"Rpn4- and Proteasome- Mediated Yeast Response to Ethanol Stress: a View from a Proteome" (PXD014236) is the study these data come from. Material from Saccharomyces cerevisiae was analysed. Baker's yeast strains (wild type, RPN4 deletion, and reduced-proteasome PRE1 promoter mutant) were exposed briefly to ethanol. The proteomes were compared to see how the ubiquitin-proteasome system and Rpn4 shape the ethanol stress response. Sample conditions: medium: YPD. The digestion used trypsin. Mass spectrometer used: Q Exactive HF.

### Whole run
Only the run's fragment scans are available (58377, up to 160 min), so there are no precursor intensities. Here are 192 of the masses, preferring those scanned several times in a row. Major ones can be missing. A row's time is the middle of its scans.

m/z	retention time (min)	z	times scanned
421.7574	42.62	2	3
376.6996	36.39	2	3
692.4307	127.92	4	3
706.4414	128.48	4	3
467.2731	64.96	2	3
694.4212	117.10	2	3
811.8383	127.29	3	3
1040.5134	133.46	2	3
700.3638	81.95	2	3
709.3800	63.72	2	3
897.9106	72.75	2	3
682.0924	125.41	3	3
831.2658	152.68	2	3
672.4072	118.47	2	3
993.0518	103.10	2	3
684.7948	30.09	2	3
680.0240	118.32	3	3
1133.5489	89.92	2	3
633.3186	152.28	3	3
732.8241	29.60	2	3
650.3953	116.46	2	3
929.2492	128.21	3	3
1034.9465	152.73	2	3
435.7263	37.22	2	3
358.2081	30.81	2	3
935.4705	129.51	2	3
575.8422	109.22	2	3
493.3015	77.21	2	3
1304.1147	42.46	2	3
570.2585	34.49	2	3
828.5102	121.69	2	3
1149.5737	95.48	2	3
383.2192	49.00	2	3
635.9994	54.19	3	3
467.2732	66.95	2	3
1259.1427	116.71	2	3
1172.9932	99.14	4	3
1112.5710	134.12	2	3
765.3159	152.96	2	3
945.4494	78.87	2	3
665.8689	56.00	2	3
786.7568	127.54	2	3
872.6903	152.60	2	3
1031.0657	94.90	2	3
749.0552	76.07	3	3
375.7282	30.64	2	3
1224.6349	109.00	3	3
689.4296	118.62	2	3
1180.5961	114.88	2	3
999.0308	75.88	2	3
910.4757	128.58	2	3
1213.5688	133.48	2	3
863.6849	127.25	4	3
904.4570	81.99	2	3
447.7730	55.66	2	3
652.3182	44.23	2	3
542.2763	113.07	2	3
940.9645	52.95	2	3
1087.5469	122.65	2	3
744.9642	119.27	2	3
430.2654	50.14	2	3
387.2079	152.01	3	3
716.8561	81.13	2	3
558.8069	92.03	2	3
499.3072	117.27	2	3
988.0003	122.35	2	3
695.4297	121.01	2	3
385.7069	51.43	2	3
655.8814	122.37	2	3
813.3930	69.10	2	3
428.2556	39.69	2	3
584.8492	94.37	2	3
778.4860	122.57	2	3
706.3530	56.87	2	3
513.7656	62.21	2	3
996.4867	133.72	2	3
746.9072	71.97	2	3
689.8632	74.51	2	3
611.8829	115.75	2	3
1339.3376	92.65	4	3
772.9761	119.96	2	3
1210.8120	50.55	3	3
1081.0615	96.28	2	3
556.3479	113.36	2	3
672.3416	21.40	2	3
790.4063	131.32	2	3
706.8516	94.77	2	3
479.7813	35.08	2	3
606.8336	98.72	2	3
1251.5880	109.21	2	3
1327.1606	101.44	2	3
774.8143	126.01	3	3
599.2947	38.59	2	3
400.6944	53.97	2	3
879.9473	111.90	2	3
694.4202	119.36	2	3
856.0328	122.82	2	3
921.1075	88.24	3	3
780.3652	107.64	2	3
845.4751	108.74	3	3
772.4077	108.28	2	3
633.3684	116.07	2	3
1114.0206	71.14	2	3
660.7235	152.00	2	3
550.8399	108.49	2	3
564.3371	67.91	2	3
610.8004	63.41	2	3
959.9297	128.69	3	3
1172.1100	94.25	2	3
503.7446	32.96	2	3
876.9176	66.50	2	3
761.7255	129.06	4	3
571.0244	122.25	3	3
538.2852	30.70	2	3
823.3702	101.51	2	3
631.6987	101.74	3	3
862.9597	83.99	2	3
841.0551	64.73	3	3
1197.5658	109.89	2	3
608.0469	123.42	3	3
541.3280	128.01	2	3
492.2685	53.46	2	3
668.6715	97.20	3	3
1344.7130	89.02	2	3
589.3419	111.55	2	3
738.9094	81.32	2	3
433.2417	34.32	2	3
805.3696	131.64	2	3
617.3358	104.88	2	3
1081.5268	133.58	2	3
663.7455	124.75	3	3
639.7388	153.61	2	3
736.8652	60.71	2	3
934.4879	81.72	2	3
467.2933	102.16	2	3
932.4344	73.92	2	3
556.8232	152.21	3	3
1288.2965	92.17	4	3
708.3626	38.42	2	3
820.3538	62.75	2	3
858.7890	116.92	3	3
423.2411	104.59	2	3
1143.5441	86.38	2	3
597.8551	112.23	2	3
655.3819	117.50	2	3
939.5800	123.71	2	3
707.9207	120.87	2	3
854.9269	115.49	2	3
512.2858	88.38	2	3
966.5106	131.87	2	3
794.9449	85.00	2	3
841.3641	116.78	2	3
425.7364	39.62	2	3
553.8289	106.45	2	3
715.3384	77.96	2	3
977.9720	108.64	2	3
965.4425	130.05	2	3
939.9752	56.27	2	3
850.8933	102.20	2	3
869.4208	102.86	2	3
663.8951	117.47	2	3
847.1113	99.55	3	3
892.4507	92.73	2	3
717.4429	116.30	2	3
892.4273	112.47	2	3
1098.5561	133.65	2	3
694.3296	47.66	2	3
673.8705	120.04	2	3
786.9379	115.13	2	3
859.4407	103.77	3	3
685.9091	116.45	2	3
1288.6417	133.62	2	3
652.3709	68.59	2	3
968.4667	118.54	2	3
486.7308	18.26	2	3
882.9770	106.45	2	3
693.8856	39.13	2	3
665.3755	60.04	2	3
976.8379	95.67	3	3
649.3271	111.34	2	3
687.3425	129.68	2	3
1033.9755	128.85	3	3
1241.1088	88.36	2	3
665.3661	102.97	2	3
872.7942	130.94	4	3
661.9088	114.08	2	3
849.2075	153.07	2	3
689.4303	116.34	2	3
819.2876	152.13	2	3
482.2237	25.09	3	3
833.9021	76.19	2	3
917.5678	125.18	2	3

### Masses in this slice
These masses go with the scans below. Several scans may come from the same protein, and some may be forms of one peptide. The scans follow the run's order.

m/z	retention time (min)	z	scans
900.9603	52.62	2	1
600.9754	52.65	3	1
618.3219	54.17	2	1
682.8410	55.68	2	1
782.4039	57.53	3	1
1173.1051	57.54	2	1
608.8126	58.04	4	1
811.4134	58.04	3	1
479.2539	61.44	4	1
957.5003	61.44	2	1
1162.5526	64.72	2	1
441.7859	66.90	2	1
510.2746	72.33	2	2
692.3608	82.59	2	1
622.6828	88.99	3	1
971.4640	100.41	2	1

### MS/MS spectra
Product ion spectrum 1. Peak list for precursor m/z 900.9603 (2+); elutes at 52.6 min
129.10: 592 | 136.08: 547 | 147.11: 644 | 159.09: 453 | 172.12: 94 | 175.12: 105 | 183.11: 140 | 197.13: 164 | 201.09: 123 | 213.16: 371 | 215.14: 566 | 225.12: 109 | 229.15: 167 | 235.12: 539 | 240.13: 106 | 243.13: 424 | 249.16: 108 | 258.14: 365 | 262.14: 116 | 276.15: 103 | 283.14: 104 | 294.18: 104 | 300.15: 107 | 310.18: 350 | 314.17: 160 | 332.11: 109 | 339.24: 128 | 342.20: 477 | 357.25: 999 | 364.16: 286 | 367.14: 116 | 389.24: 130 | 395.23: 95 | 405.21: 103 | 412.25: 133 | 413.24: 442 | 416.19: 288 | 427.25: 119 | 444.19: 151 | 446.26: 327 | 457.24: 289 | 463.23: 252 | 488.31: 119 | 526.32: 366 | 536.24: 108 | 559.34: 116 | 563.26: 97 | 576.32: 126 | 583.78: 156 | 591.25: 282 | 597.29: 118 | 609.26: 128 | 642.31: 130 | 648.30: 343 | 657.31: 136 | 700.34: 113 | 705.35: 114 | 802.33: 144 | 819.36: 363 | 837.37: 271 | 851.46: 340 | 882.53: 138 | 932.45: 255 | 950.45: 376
Top candidate: EINHDLDLPHEVIEK, probability 0.99
Fragment annotation: 129.10 = y(1)-H2O; 147.11 = y(1); 215.14 = a(2); 225.12 = b(2)-H2O; 243.13 = b(2); 258.14 = y(2)-H2O; 276.15 = y(2); 342.20 = internal-LDL; 364.16 = internal-PHE; 367.14 = internal-NHD; 389.24 = y(3); 463.23 = internal-DLPH; 488.31 = y(4); 576.32 = internal-PHEVI; 583.78 = b(10)-H2O^2; 591.25 = b(5)-H2O; 609.26 = b(5); 648.30 = b(11)-H2O^2; 657.31 = b(11)^2; 705.35 = internal-PHEVIE; 819.36 = b(7)-H2O; 837.37 = b(7); 851.46 = y(7); 932.45 = b(8)-H2O; 950.45 = b(8)

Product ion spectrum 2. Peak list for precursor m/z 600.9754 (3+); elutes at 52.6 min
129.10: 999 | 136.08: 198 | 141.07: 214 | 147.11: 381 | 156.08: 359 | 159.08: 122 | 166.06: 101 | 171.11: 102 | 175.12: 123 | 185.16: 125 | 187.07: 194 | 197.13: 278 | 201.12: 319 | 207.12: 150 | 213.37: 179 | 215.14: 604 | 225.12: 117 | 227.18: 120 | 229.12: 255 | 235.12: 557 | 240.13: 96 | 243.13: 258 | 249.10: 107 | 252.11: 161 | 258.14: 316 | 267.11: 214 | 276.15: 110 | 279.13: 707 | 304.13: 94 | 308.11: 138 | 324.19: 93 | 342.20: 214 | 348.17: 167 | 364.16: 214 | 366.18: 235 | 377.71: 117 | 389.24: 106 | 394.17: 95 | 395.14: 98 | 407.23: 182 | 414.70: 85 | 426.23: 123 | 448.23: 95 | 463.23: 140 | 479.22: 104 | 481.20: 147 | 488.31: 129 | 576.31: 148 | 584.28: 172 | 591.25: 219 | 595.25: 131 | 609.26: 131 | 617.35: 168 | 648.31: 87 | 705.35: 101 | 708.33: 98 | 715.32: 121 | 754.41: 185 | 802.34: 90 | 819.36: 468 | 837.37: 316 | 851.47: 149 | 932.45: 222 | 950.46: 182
Same neutral mass as scan 1, at another charge and at about the same time. The peaks in common include that scan's b(5), b(7), b(8), y(1), y(2), y(3), y(4) and y(7).
Top candidate: EINHDLDLPHEVIEK, probability 0.99
Fragment annotation: 129.10 = y(1)-H2O; 147.11 = y(1); 215.14 = a(2); 225.12 = b(2)-H2O; 243.13 = b(2); 258.14 = y(2)-H2O; 276.15 = y(2); 342.20 = internal-LDL; 364.16 = internal-PHE; 366.18 = internal-HDL; 377.71 = y(6)^2; 389.24 = y(3); 426.23 = y(7)^2; 463.23 = internal-DLPH; 481.20 = internal-HDLD; 488.31 = y(4); 576.31 = internal-PHEVI; 584.28 = b(10)-NH3^2; 591.25 = b(5)-H2O; 609.26 = b(5); 617.35 = y(5); 648.31 = b(11)-H2O^2; 754.41 = y(6); 819.36 = b(7)-H2O; 837.37 = b(7); 851.47 = y(7); 932.45 = b(8)-H2O; 950.46 = b(8)

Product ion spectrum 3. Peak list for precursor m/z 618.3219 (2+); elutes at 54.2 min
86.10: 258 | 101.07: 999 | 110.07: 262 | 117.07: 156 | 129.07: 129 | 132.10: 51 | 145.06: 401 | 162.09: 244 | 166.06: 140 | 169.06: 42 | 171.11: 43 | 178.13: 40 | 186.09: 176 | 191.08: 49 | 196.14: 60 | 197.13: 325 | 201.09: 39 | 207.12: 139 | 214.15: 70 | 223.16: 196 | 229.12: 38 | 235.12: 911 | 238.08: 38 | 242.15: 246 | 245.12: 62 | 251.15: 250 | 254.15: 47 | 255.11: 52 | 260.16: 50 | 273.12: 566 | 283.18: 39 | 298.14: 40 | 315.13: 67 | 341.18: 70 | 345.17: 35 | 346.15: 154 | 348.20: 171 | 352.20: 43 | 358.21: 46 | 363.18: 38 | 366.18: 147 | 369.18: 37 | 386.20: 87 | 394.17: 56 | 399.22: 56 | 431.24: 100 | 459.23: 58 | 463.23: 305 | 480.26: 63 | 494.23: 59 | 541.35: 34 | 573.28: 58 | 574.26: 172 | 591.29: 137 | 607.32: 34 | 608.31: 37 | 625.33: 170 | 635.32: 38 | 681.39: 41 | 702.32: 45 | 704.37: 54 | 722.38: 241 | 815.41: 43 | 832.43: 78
Top candidate: SGQIQPHLDQL, probability 0.99
Fragment annotation: 86.10 = L/I immonium; 101.07 = Q immonium; 110.07 = H immonium; 117.07 = a(2); 132.10 = y(1); 145.06 = b(2); 242.15 = y(2)-H2O; 245.12 = a(3); 255.11 = b(3)-H2O; 260.16 = y(2); 273.12 = b(3); 348.20 = internal-PHL; 358.21 = a(4); 363.18 = internal-QPH; 366.18 = b(7)-NH3^2; 369.18 = b(4)-NH3; 386.20 = b(4); 463.23 = internal-PHLD; 494.23 = internal-HLDQ; 591.29 = internal-PHLDQ; 607.32 = y(5)-H2O; 608.31 = y(5)-NH3; 625.33 = y(5); 704.37 = y(6)-H2O; 722.38 = y(6); 832.43 = y(7)-H2O

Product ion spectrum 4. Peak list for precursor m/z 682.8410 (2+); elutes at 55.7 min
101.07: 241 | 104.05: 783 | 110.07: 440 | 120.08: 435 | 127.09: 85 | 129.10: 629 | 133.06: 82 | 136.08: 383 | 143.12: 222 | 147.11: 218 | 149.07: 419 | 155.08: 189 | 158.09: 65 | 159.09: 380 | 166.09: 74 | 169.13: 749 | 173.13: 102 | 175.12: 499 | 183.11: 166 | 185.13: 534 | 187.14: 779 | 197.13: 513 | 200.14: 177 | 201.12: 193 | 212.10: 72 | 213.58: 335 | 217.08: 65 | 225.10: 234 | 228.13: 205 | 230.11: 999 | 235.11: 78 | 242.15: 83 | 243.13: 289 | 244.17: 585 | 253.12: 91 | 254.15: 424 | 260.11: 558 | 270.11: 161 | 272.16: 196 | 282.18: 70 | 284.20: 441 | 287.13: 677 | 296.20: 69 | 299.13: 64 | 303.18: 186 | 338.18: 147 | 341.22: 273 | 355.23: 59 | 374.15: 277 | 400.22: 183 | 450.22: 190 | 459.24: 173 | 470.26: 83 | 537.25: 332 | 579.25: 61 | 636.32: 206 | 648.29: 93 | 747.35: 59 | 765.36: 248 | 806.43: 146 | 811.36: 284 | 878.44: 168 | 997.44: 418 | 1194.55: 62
Top candidate: MQNLLEVSSTDK, probability 0.99
Fragment annotation: 101.07 = Q immonium; 104.05 = M immonium; 129.10 = y(1)-H2O; 147.11 = y(1); 260.11 = b(2); 374.15 = b(3); 450.22 = y(4); 537.25 = y(5); 636.32 = y(6); 747.35 = y(7)-H2O; 765.36 = y(7); 878.44 = y(8)

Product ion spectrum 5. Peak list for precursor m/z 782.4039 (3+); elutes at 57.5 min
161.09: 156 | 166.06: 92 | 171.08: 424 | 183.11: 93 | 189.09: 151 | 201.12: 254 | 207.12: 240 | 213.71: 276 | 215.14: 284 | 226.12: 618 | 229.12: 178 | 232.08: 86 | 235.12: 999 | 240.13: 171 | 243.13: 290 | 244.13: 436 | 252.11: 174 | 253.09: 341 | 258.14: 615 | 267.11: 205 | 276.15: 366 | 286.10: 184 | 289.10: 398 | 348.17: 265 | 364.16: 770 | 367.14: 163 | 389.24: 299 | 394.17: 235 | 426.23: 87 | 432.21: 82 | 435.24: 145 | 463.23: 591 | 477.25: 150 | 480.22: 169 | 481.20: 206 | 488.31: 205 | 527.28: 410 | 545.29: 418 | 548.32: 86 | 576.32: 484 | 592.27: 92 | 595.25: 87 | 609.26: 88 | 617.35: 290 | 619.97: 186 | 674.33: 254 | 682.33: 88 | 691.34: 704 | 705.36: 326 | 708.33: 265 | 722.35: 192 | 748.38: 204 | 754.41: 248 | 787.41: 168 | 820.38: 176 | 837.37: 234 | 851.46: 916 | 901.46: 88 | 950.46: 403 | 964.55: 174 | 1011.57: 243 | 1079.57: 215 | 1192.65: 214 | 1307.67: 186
Compared with scan 1, this peptide measures about 544.28 Da heavier. The peaks in common include that scan's y(2), y(3), y(4) and y(7). Moved by the same mass: scan 1's b(2) to 787.41 (b(7) here).
Top candidate: STDKLEINHDLDLPHEVIEK, probability 0.99
Fragment annotation: 161.09 = a(2); 171.08 = b(2)-H2O; 189.09 = b(2); 258.14 = y(2)-H2O; 276.15 = y(2); 286.10 = b(3)-H2O; 364.16 = internal-PHE; 367.14 = internal-NHD; 389.24 = y(3); 426.23 = y(7)^2; 432.21 = b(4); 463.23 = internal-DLPH; 477.25 = internal-LPHE; 480.22 = internal-INHD; 481.20 = internal-HDLD; 488.31 = y(4); 527.28 = b(5)-H2O; 545.29 = b(5); 576.32 = internal-PHEVI; 617.35 = y(5); 674.33 = b(6); 682.33 = b(12)-H2O^2; 691.34 = b(12)^2; 705.36 = internal-PHEVIE; 754.41 = y(6); 787.41 = b(7); 851.46 = y(7); 901.46 = b(8); 964.55 = y(8); 1079.57 = y(9); 1192.65 = y(10); 1307.67 = y(11)

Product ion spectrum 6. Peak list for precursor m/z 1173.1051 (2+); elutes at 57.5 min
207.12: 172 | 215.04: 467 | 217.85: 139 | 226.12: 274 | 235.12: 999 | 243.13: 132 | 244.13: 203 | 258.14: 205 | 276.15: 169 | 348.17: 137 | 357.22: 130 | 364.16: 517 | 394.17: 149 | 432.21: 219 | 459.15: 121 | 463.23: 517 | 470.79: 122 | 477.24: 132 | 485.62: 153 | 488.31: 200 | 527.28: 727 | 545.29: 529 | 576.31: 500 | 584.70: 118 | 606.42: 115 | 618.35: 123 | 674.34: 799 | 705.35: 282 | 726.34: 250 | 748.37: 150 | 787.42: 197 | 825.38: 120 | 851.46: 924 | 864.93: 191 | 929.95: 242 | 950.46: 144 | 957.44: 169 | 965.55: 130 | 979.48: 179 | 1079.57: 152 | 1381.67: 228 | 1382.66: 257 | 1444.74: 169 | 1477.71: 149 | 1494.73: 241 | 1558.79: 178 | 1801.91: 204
The same neutral mass as scan 5, in a different charge state and at about the same time. The peaks in common include scan 5's b(4), b(5), b(6), b(7), y(2), y(4), y(7) and y(9).
Top candidate: STDKLEINHDLDLPHEVIEK, probability 0.99
Fragment annotation: 207.12 = internal-PH-CO; 235.12 = internal-PH; 243.13 = internal-LE; 244.13 = internal-DK; 258.14 = y(2)-H2O; 276.15 = y(2); 364.16 = internal-PHE; 432.21 = b(4); 463.23 = internal-DLPH; 477.24 = internal-LPHE; 488.31 = y(4); 527.28 = b(5)-H2O; 545.29 = b(5); 576.31 = internal-PHEVI; 674.34 = b(6); 705.35 = internal-PHEVIE; 787.42 = b(7); 851.46 = y(7); 864.93 = b(15)^2; 1079.57 = y(9); 1381.67 = b(12); 1382.66 = b(12) M+1; 1444.74 = y(12); 1477.71 = b(13)-NH3; 1494.73 = b(13); 1558.79 = y(13)

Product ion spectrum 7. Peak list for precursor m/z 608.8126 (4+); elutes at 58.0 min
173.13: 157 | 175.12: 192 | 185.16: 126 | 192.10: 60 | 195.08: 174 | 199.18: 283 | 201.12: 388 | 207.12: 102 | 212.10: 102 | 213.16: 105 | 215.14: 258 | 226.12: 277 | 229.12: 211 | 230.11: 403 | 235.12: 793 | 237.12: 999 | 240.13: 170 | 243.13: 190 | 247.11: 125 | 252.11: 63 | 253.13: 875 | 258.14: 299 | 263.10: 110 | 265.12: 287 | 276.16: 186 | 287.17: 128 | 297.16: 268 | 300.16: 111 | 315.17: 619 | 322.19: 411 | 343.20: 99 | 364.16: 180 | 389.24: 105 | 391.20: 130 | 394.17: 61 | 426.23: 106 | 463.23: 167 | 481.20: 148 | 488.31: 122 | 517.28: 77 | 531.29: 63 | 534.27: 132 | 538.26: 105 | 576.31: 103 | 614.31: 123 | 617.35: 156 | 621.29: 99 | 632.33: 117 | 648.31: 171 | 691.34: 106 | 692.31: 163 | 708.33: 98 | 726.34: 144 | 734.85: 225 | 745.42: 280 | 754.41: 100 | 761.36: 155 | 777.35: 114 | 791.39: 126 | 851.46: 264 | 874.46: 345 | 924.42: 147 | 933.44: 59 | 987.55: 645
Compared with scan 6, this peptide measures about 87.03 Da heavier. The peaks in common include scan 6's y(2), y(4) and y(7). Moved by the same mass: scan 6's b(5) to 632.33 (b(6) here), b(6) to 761.36 (b(7) here).
Top candidate: SSTDKLEINHDLDLPHEVIEK, probability 0.99
Fragment annotation: 258.14 = y(2)-H2O; 276.16 = y(2); 322.19 = y(8)^3; 364.16 = internal-PHE; 389.24 = y(3); 426.23 = y(7)^2; 463.23 = internal-DLPH; 481.20 = internal-HDLD; 488.31 = y(4); 531.29 = y(9)-H2O^2; 576.31 = internal-PHEVI; 614.31 = b(6)-H2O; 617.35 = y(5); 632.33 = b(6); 726.34 = b(13)-NH3^2; 734.85 = b(13)^2; 754.41 = y(6); 761.36 = b(7); 791.39 = b(14)^2; 851.46 = y(7)

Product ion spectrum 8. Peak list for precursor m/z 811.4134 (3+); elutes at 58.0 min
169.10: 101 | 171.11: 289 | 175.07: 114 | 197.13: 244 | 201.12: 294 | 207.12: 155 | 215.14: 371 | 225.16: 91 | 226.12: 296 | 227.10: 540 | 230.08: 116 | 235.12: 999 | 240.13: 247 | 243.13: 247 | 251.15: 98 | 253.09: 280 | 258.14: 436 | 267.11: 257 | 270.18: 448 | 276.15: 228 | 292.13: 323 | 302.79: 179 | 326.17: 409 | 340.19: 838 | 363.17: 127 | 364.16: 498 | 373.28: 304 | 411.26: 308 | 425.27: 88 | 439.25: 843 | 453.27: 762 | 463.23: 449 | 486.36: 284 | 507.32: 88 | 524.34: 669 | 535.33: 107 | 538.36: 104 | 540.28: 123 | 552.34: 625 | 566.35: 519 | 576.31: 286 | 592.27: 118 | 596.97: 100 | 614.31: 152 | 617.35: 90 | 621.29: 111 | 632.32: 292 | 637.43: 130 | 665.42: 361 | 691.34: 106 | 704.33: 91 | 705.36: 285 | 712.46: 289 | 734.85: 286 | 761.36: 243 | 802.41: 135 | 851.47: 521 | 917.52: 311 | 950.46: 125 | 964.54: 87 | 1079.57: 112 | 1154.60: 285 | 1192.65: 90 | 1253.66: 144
The same neutral mass as scan 7, in a different charge state and at about the same time. Recurring here: that scan's b(6), b(7), b(13)^2, y(2), y(5) and y(7).
Top candidate: SSTDKLEINHDLDLPHEVIEK, probability 0.90
Fragment annotation: 175.07 = b(2); 258.14 = y(2)-H2O; 276.15 = y(2); 614.31 = b(6)-H2O; 617.35 = y(5); 632.32 = b(6); 734.85 = b(13)^2; 761.36 = b(7); 851.47 = y(7); 964.54 = y(8); 1079.57 = y(9); 1192.65 = y(10)

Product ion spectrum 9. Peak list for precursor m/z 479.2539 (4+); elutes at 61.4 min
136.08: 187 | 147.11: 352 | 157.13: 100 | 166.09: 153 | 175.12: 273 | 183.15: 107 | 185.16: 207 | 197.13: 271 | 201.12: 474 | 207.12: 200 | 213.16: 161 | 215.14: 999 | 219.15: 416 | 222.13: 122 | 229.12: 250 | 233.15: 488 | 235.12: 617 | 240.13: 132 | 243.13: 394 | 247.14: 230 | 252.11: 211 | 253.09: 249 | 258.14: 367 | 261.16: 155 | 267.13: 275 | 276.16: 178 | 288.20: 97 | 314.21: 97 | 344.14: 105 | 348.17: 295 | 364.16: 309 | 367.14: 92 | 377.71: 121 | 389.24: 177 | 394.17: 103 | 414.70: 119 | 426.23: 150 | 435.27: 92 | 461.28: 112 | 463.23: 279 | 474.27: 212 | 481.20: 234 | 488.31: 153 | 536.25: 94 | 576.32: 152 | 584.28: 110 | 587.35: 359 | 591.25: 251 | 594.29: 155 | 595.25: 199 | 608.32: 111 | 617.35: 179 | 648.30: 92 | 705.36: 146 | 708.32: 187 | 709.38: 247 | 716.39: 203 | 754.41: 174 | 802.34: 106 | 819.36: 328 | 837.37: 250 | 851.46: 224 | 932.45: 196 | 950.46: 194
Compared with scan 1, the neutral mass is about 113.08 Da heavier. Recurring here: that scan's y(1), y(2), y(3), y(4) and y(7). Shifted by that mass: scan 1's b(7) to 950.46 (b(8) here).
Top candidate: LEINHDLDLPHEVIEK, probability 0.98
Fragment annotation: 147.11 = y(1); 215.14 = a(2); 243.13 = b(2); 258.14 = y(2)-H2O; 276.16 = y(2); 344.14 = internal-DLD; 364.16 = internal-PHE; 367.14 = internal-NHD; 377.71 = y(6)^2; 389.24 = y(3); 426.23 = y(7)^2; 463.23 = internal-DLPH; 474.27 = y(8)-NH3^2; 481.20 = internal-HDLD; 488.31 = y(4); 576.32 = internal-PHEVI; 617.35 = y(5); 705.36 = internal-PHEVIE; 754.41 = y(6); 851.46 = y(7); 932.45 = b(8)-H2O; 950.46 = b(8)

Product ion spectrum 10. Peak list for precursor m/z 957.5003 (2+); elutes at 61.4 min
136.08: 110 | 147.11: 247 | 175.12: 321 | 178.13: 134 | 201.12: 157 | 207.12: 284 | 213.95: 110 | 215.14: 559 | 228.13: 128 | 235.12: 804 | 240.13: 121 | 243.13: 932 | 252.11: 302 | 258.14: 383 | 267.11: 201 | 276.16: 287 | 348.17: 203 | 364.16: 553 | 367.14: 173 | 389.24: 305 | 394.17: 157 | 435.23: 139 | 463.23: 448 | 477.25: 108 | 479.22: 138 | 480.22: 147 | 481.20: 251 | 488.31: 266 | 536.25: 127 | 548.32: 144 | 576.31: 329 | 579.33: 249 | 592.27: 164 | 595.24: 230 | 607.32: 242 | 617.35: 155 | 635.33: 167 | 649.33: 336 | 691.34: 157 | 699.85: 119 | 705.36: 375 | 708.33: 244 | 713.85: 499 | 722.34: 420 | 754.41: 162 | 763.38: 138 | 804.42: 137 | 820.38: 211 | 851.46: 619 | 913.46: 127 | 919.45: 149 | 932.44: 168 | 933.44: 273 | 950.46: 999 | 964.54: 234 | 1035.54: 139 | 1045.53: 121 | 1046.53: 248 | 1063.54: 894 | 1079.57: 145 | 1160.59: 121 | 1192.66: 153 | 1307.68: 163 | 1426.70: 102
The same neutral mass as scan 9, in a different charge state and at about the same time. Recurring here: that scan's b(8), y(1), y(2), y(3), y(4), y(5), y(6) and y(7).
Top candidate: LEINHDLDLPHEVIEK, probability 0.99
Fragment annotation: 147.11 = y(1); 207.12 = internal-PH-CO; 215.14 = a(2); 228.13 = internal-IN; 235.12 = internal-PH; 243.13 = b(2); 252.11 = internal-NH; 258.14 = y(2)-H2O; 267.11 = internal-HE; 276.16 = y(2); 364.16 = internal-PHE; 367.14 = internal-NHD; 389.24 = y(3); 463.23 = internal-DLPH; 477.25 = internal-LPHE; 480.22 = internal-INHD; 481.20 = internal-HDLD; 488.31 = y(4); 576.31 = internal-PHEVI; 579.33 = a(5); 607.32 = b(5); 617.35 = y(5); 649.33 = b(11)^2; 705.36 = internal-PHEVIE; 713.85 = b(12)^2; 722.34 = b(6); 754.41 = y(6); 763.38 = b(13)^2; 851.46 = y(7); 932.44 = b(8)-H2O; 933.44 = b(8)-NH3; 950.46 = b(8); 964.54 = y(8); 1035.54 = a(9); 1045.53 = b(9)-H2O; 1063.54 = b(9); 1079.57 = y(9); 1160.59 = b(10); 1192.66 = y(10); 1307.68 = y(11); 1426.70 = b(12)

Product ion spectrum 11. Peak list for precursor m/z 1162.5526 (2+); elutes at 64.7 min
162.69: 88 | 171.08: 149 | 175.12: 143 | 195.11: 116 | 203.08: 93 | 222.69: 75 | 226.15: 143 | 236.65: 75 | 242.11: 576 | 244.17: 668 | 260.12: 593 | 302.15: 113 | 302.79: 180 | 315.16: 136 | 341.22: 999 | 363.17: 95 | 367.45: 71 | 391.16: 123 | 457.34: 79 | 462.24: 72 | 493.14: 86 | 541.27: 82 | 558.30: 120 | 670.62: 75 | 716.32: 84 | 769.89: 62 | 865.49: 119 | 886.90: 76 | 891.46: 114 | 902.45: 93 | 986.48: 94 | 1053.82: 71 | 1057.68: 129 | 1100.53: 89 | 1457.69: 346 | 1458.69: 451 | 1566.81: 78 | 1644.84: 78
Top candidate: STAMVLC(+57.02)GSNDDKVEFVEPPK picked at isotope +1, probability 0.60
Fragment annotation: 171.08 = b(2)-H2O; 195.11 = internal-PP; 203.08 = internal-AM; 226.15 = y(2)-H2O; 242.11 = b(3)-H2O; 244.17 = y(2); 260.12 = b(3); 302.15 = internal-AMV; 341.22 = y(3); 363.17 = a(4); 391.16 = b(4)

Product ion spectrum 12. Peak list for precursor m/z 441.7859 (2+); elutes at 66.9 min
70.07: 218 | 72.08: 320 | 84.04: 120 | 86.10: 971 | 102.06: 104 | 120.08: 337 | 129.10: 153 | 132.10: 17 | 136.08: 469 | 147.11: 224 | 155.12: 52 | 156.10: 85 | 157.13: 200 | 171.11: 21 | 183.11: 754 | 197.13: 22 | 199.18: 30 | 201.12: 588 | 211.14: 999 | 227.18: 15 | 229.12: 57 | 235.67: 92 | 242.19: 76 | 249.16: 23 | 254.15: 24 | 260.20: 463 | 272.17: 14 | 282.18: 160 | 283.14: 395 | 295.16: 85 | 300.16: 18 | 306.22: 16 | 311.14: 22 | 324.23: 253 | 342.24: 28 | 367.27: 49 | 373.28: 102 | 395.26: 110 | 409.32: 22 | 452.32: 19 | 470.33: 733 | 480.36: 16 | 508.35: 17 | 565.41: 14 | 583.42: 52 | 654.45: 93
Top candidate: EVALPLIK, probability 0.99
Fragment annotation: 70.07 = P immonium; 72.08 = V immonium; 84.04 = E-H2O immonium; 86.10 = L/I immonium; 102.06 = a(1); 129.10 = y(1)-H2O; 147.11 = y(1); 171.11 = internal-VA; 199.18 = internal-LI-CO; 201.12 = a(2); 211.14 = internal-LP; 227.18 = internal-LI; 229.12 = b(2); 235.67 = y(4)^2; 242.19 = y(2)-H2O; 260.20 = y(2); 282.18 = internal-ALP; 300.16 = b(3); 324.23 = internal-LPL; 373.28 = y(3); 395.26 = internal-ALPL; 452.32 = y(4)-H2O; 470.33 = y(4); 583.42 = y(5); 654.45 = y(6)

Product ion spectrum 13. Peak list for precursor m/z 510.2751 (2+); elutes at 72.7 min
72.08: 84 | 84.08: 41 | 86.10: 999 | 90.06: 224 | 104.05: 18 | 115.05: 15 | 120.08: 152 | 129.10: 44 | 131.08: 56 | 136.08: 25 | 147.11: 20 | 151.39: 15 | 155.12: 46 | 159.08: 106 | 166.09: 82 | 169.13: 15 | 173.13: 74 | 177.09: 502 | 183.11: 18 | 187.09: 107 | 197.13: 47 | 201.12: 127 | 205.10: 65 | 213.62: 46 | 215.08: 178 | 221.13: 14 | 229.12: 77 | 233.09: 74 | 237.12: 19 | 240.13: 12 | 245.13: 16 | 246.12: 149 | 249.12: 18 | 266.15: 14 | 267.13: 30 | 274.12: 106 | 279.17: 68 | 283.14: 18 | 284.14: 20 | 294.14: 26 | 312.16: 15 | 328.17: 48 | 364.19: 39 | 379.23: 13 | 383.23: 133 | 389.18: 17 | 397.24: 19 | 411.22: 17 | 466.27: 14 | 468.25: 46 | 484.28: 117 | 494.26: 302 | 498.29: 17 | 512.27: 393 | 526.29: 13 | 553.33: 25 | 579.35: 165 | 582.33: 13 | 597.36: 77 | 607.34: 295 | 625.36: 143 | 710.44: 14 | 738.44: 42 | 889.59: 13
Top candidate: LDPSLVM(+15.99)TK, probability 0.95
Fragment annotation: 72.08 = V immonium; 84.08 = K-NH3 immonium; 86.10 = L/I immonium; 104.05 = M immonium; 129.10 = y(1)-H2O; 147.11 = y(1); 201.12 = a(2); 229.12 = b(2); 397.24 = internal-PSLV; 494.26 = y(4); 498.29 = a(5); 526.29 = b(5); 597.36 = a(6); 607.34 = y(5); 625.36 = b(6)

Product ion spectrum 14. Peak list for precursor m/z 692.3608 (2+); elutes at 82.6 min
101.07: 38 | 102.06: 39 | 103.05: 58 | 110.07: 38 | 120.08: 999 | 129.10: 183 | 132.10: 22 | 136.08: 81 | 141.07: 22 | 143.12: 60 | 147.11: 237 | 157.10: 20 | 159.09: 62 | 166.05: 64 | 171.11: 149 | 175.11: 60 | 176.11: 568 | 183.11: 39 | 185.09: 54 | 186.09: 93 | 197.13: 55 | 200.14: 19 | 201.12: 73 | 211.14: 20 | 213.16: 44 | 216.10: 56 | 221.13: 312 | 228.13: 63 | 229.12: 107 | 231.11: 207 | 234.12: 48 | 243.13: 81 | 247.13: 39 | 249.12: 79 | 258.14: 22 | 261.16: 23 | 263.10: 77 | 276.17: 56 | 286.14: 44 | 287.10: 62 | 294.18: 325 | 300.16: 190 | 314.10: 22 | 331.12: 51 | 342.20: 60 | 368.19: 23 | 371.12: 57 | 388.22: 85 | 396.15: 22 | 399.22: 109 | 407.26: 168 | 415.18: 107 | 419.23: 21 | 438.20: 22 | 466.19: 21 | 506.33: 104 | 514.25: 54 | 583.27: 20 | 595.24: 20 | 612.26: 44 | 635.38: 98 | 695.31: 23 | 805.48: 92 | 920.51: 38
Top candidate: FTTNDGLEVIFK, probability 0.99
Fragment annotation: 102.06 = E immonium; 120.08 = F immonium; 129.10 = y(1)-H2O; 143.12 = internal-GL-CO; 147.11 = y(1); 171.11 = internal-GL; 201.12 = internal-EV-CO; 213.16 = internal-VI; 216.10 = internal-TN; 221.13 = a(2); 229.12 = internal-EV; 231.11 = b(2)-H2O; 243.13 = internal-LE; 249.12 = b(2); 261.16 = internal-IF; 276.17 = y(2)-H2O; 286.14 = internal-DGL; 287.10 = internal-NDG; 294.18 = y(2); 300.16 = internal-GLE; 331.12 = internal-TND; 342.20 = internal-LEV; 399.22 = internal-GLEV; 407.26 = y(3); 415.18 = internal-DGLE; 506.33 = y(4); 635.38 = y(5); 805.48 = y(7); 920.51 = y(8)

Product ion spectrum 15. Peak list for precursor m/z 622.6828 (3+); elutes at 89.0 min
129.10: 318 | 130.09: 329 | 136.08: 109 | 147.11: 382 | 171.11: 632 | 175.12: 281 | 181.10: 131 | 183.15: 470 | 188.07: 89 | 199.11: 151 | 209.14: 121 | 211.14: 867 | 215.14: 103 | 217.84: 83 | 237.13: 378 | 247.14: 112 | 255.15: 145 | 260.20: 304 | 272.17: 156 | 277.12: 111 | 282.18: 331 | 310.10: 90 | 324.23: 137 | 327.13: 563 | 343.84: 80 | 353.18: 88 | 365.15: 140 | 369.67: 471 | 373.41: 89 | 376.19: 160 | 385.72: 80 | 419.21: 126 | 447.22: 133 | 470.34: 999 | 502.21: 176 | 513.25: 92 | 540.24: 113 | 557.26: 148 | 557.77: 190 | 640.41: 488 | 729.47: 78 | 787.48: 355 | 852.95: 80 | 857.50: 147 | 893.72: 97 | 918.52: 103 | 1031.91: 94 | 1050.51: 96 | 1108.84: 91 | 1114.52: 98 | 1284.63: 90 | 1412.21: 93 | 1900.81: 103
Relative to scan 12, this peptide measures about 983.47 Da heavier. Recurring here: scan 12's y(1), y(2) and y(4).
Top candidate: PTSTDVHVFEVALPLIK, probability 0.99
Fragment annotation: 129.10 = y(1)-H2O; 130.09 = y(1)-NH3; 147.11 = y(1); 171.11 = a(2); 181.10 = b(2)-H2O; 199.11 = b(2); 260.20 = y(2); 282.18 = internal-ALP; 324.23 = internal-LPL; 369.67 = b(7)^2; 376.19 = internal-VFE; 419.21 = b(8)^2; 447.22 = internal-FEVA; 470.34 = y(4); 502.21 = b(5); 513.25 = internal-HVFE; 557.26 = b(10)^2; 557.77 = b(10)^2 M+1

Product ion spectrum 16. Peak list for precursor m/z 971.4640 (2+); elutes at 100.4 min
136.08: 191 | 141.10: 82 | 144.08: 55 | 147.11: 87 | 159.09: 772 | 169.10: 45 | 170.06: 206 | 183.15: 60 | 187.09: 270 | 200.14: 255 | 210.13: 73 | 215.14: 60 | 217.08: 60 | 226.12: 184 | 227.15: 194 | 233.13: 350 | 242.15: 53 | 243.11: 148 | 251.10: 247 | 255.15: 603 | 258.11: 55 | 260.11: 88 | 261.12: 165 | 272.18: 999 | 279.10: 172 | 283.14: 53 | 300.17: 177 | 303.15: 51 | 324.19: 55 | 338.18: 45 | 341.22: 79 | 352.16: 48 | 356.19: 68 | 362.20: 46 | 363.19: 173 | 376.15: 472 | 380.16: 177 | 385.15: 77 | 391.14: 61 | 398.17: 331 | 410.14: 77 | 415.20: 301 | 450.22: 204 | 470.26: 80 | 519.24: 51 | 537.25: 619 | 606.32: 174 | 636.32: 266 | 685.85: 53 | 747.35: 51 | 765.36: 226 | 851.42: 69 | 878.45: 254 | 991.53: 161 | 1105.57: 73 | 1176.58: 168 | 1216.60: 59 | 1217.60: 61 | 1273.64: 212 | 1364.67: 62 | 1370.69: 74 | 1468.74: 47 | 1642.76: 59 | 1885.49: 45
Compared with scan 4, the neutral mass is about 577.25 Da heavier. Shared peaks include that scan's y(1), y(4), y(5), y(6), y(7) and y(8).
Top candidate: WIDYMQNLLEVSSTDK, probability 0.99
Fragment annotation: 136.08 = Y immonium; 147.11 = y(1); 159.09 = W immonium; 217.08 = internal-TD; 243.11 = internal-QN; 251.10 = internal-DY-CO; 260.11 = internal-MQ; 272.18 = a(2); 279.10 = internal-DY; 300.17 = b(2); 341.22 = internal-NLL; 356.19 = internal-QNL; 363.19 = y(3); 391.14 = internal-SSTD; 410.14 = internal-DYM; 415.20 = b(3); 450.22 = y(4); 470.26 = internal-NLLE; 519.24 = y(5)-H2O; 537.25 = y(5); 636.32 = y(6); 747.35 = y(7)-H2O; 765.36 = y(7); 878.45 = y(8); 991.53 = y(9); 1105.57 = y(10); 1216.60 = y(11)-NH3; 1217.60 = y(11)-NH3 M+1; 1364.67 = y(12); 1642.76 = y(14)

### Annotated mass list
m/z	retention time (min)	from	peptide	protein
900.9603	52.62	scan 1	EINHDLDLPHEVIEK	ARC1
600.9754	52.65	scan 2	EINHDLDLPHEVIEK	ARC1
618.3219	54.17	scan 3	SGQIQPHLDQL	ARC1
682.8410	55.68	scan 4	MQNLLEVSSTDK	ARC1
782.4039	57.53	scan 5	STDKLEINHDLDLPHEVIEK	ARC1
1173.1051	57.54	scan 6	STDKLEINHDLDLPHEVIEK	ARC1
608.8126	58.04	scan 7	SSTDKLEINHDLDLPHEVIEK	ARC1
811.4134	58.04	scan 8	SSTDKLEINHDLDLPHEVIEK	ARC1
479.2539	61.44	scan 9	LEINHDLDLPHEVIEK	ARC1
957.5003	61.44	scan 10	LEINHDLDLPHEVIEK	ARC1
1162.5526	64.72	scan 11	STAMVLC(+57.02)GSNDDKVEFVEPPK picked at isotope +1 (uncertain)	ARC1, if the peptide is right
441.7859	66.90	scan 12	EVALPLIK	ARC1
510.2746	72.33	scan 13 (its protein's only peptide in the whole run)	LDPSLVM(+15.99)TK	GDH2 (rests on one peptide)
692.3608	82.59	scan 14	FTTNDGLEVIFK	ARC1
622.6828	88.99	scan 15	PTSTDVHVFEVALPLIK	ARC1
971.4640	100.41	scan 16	WIDYMQNLLEVSSTDK	ARC1

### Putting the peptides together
- Scans 1, 2, 3, 4, 5, 6, 7, 8, 9, 10, 12, 14, 15 and 16: 10 peptides of tRNA-aminoacylation cofactor ARC1 (ARC1, P46672). These scans cover residues 37-47, 63-79, 101-132 and 334-345 of its 376 residues. Scan 11 may belong here too.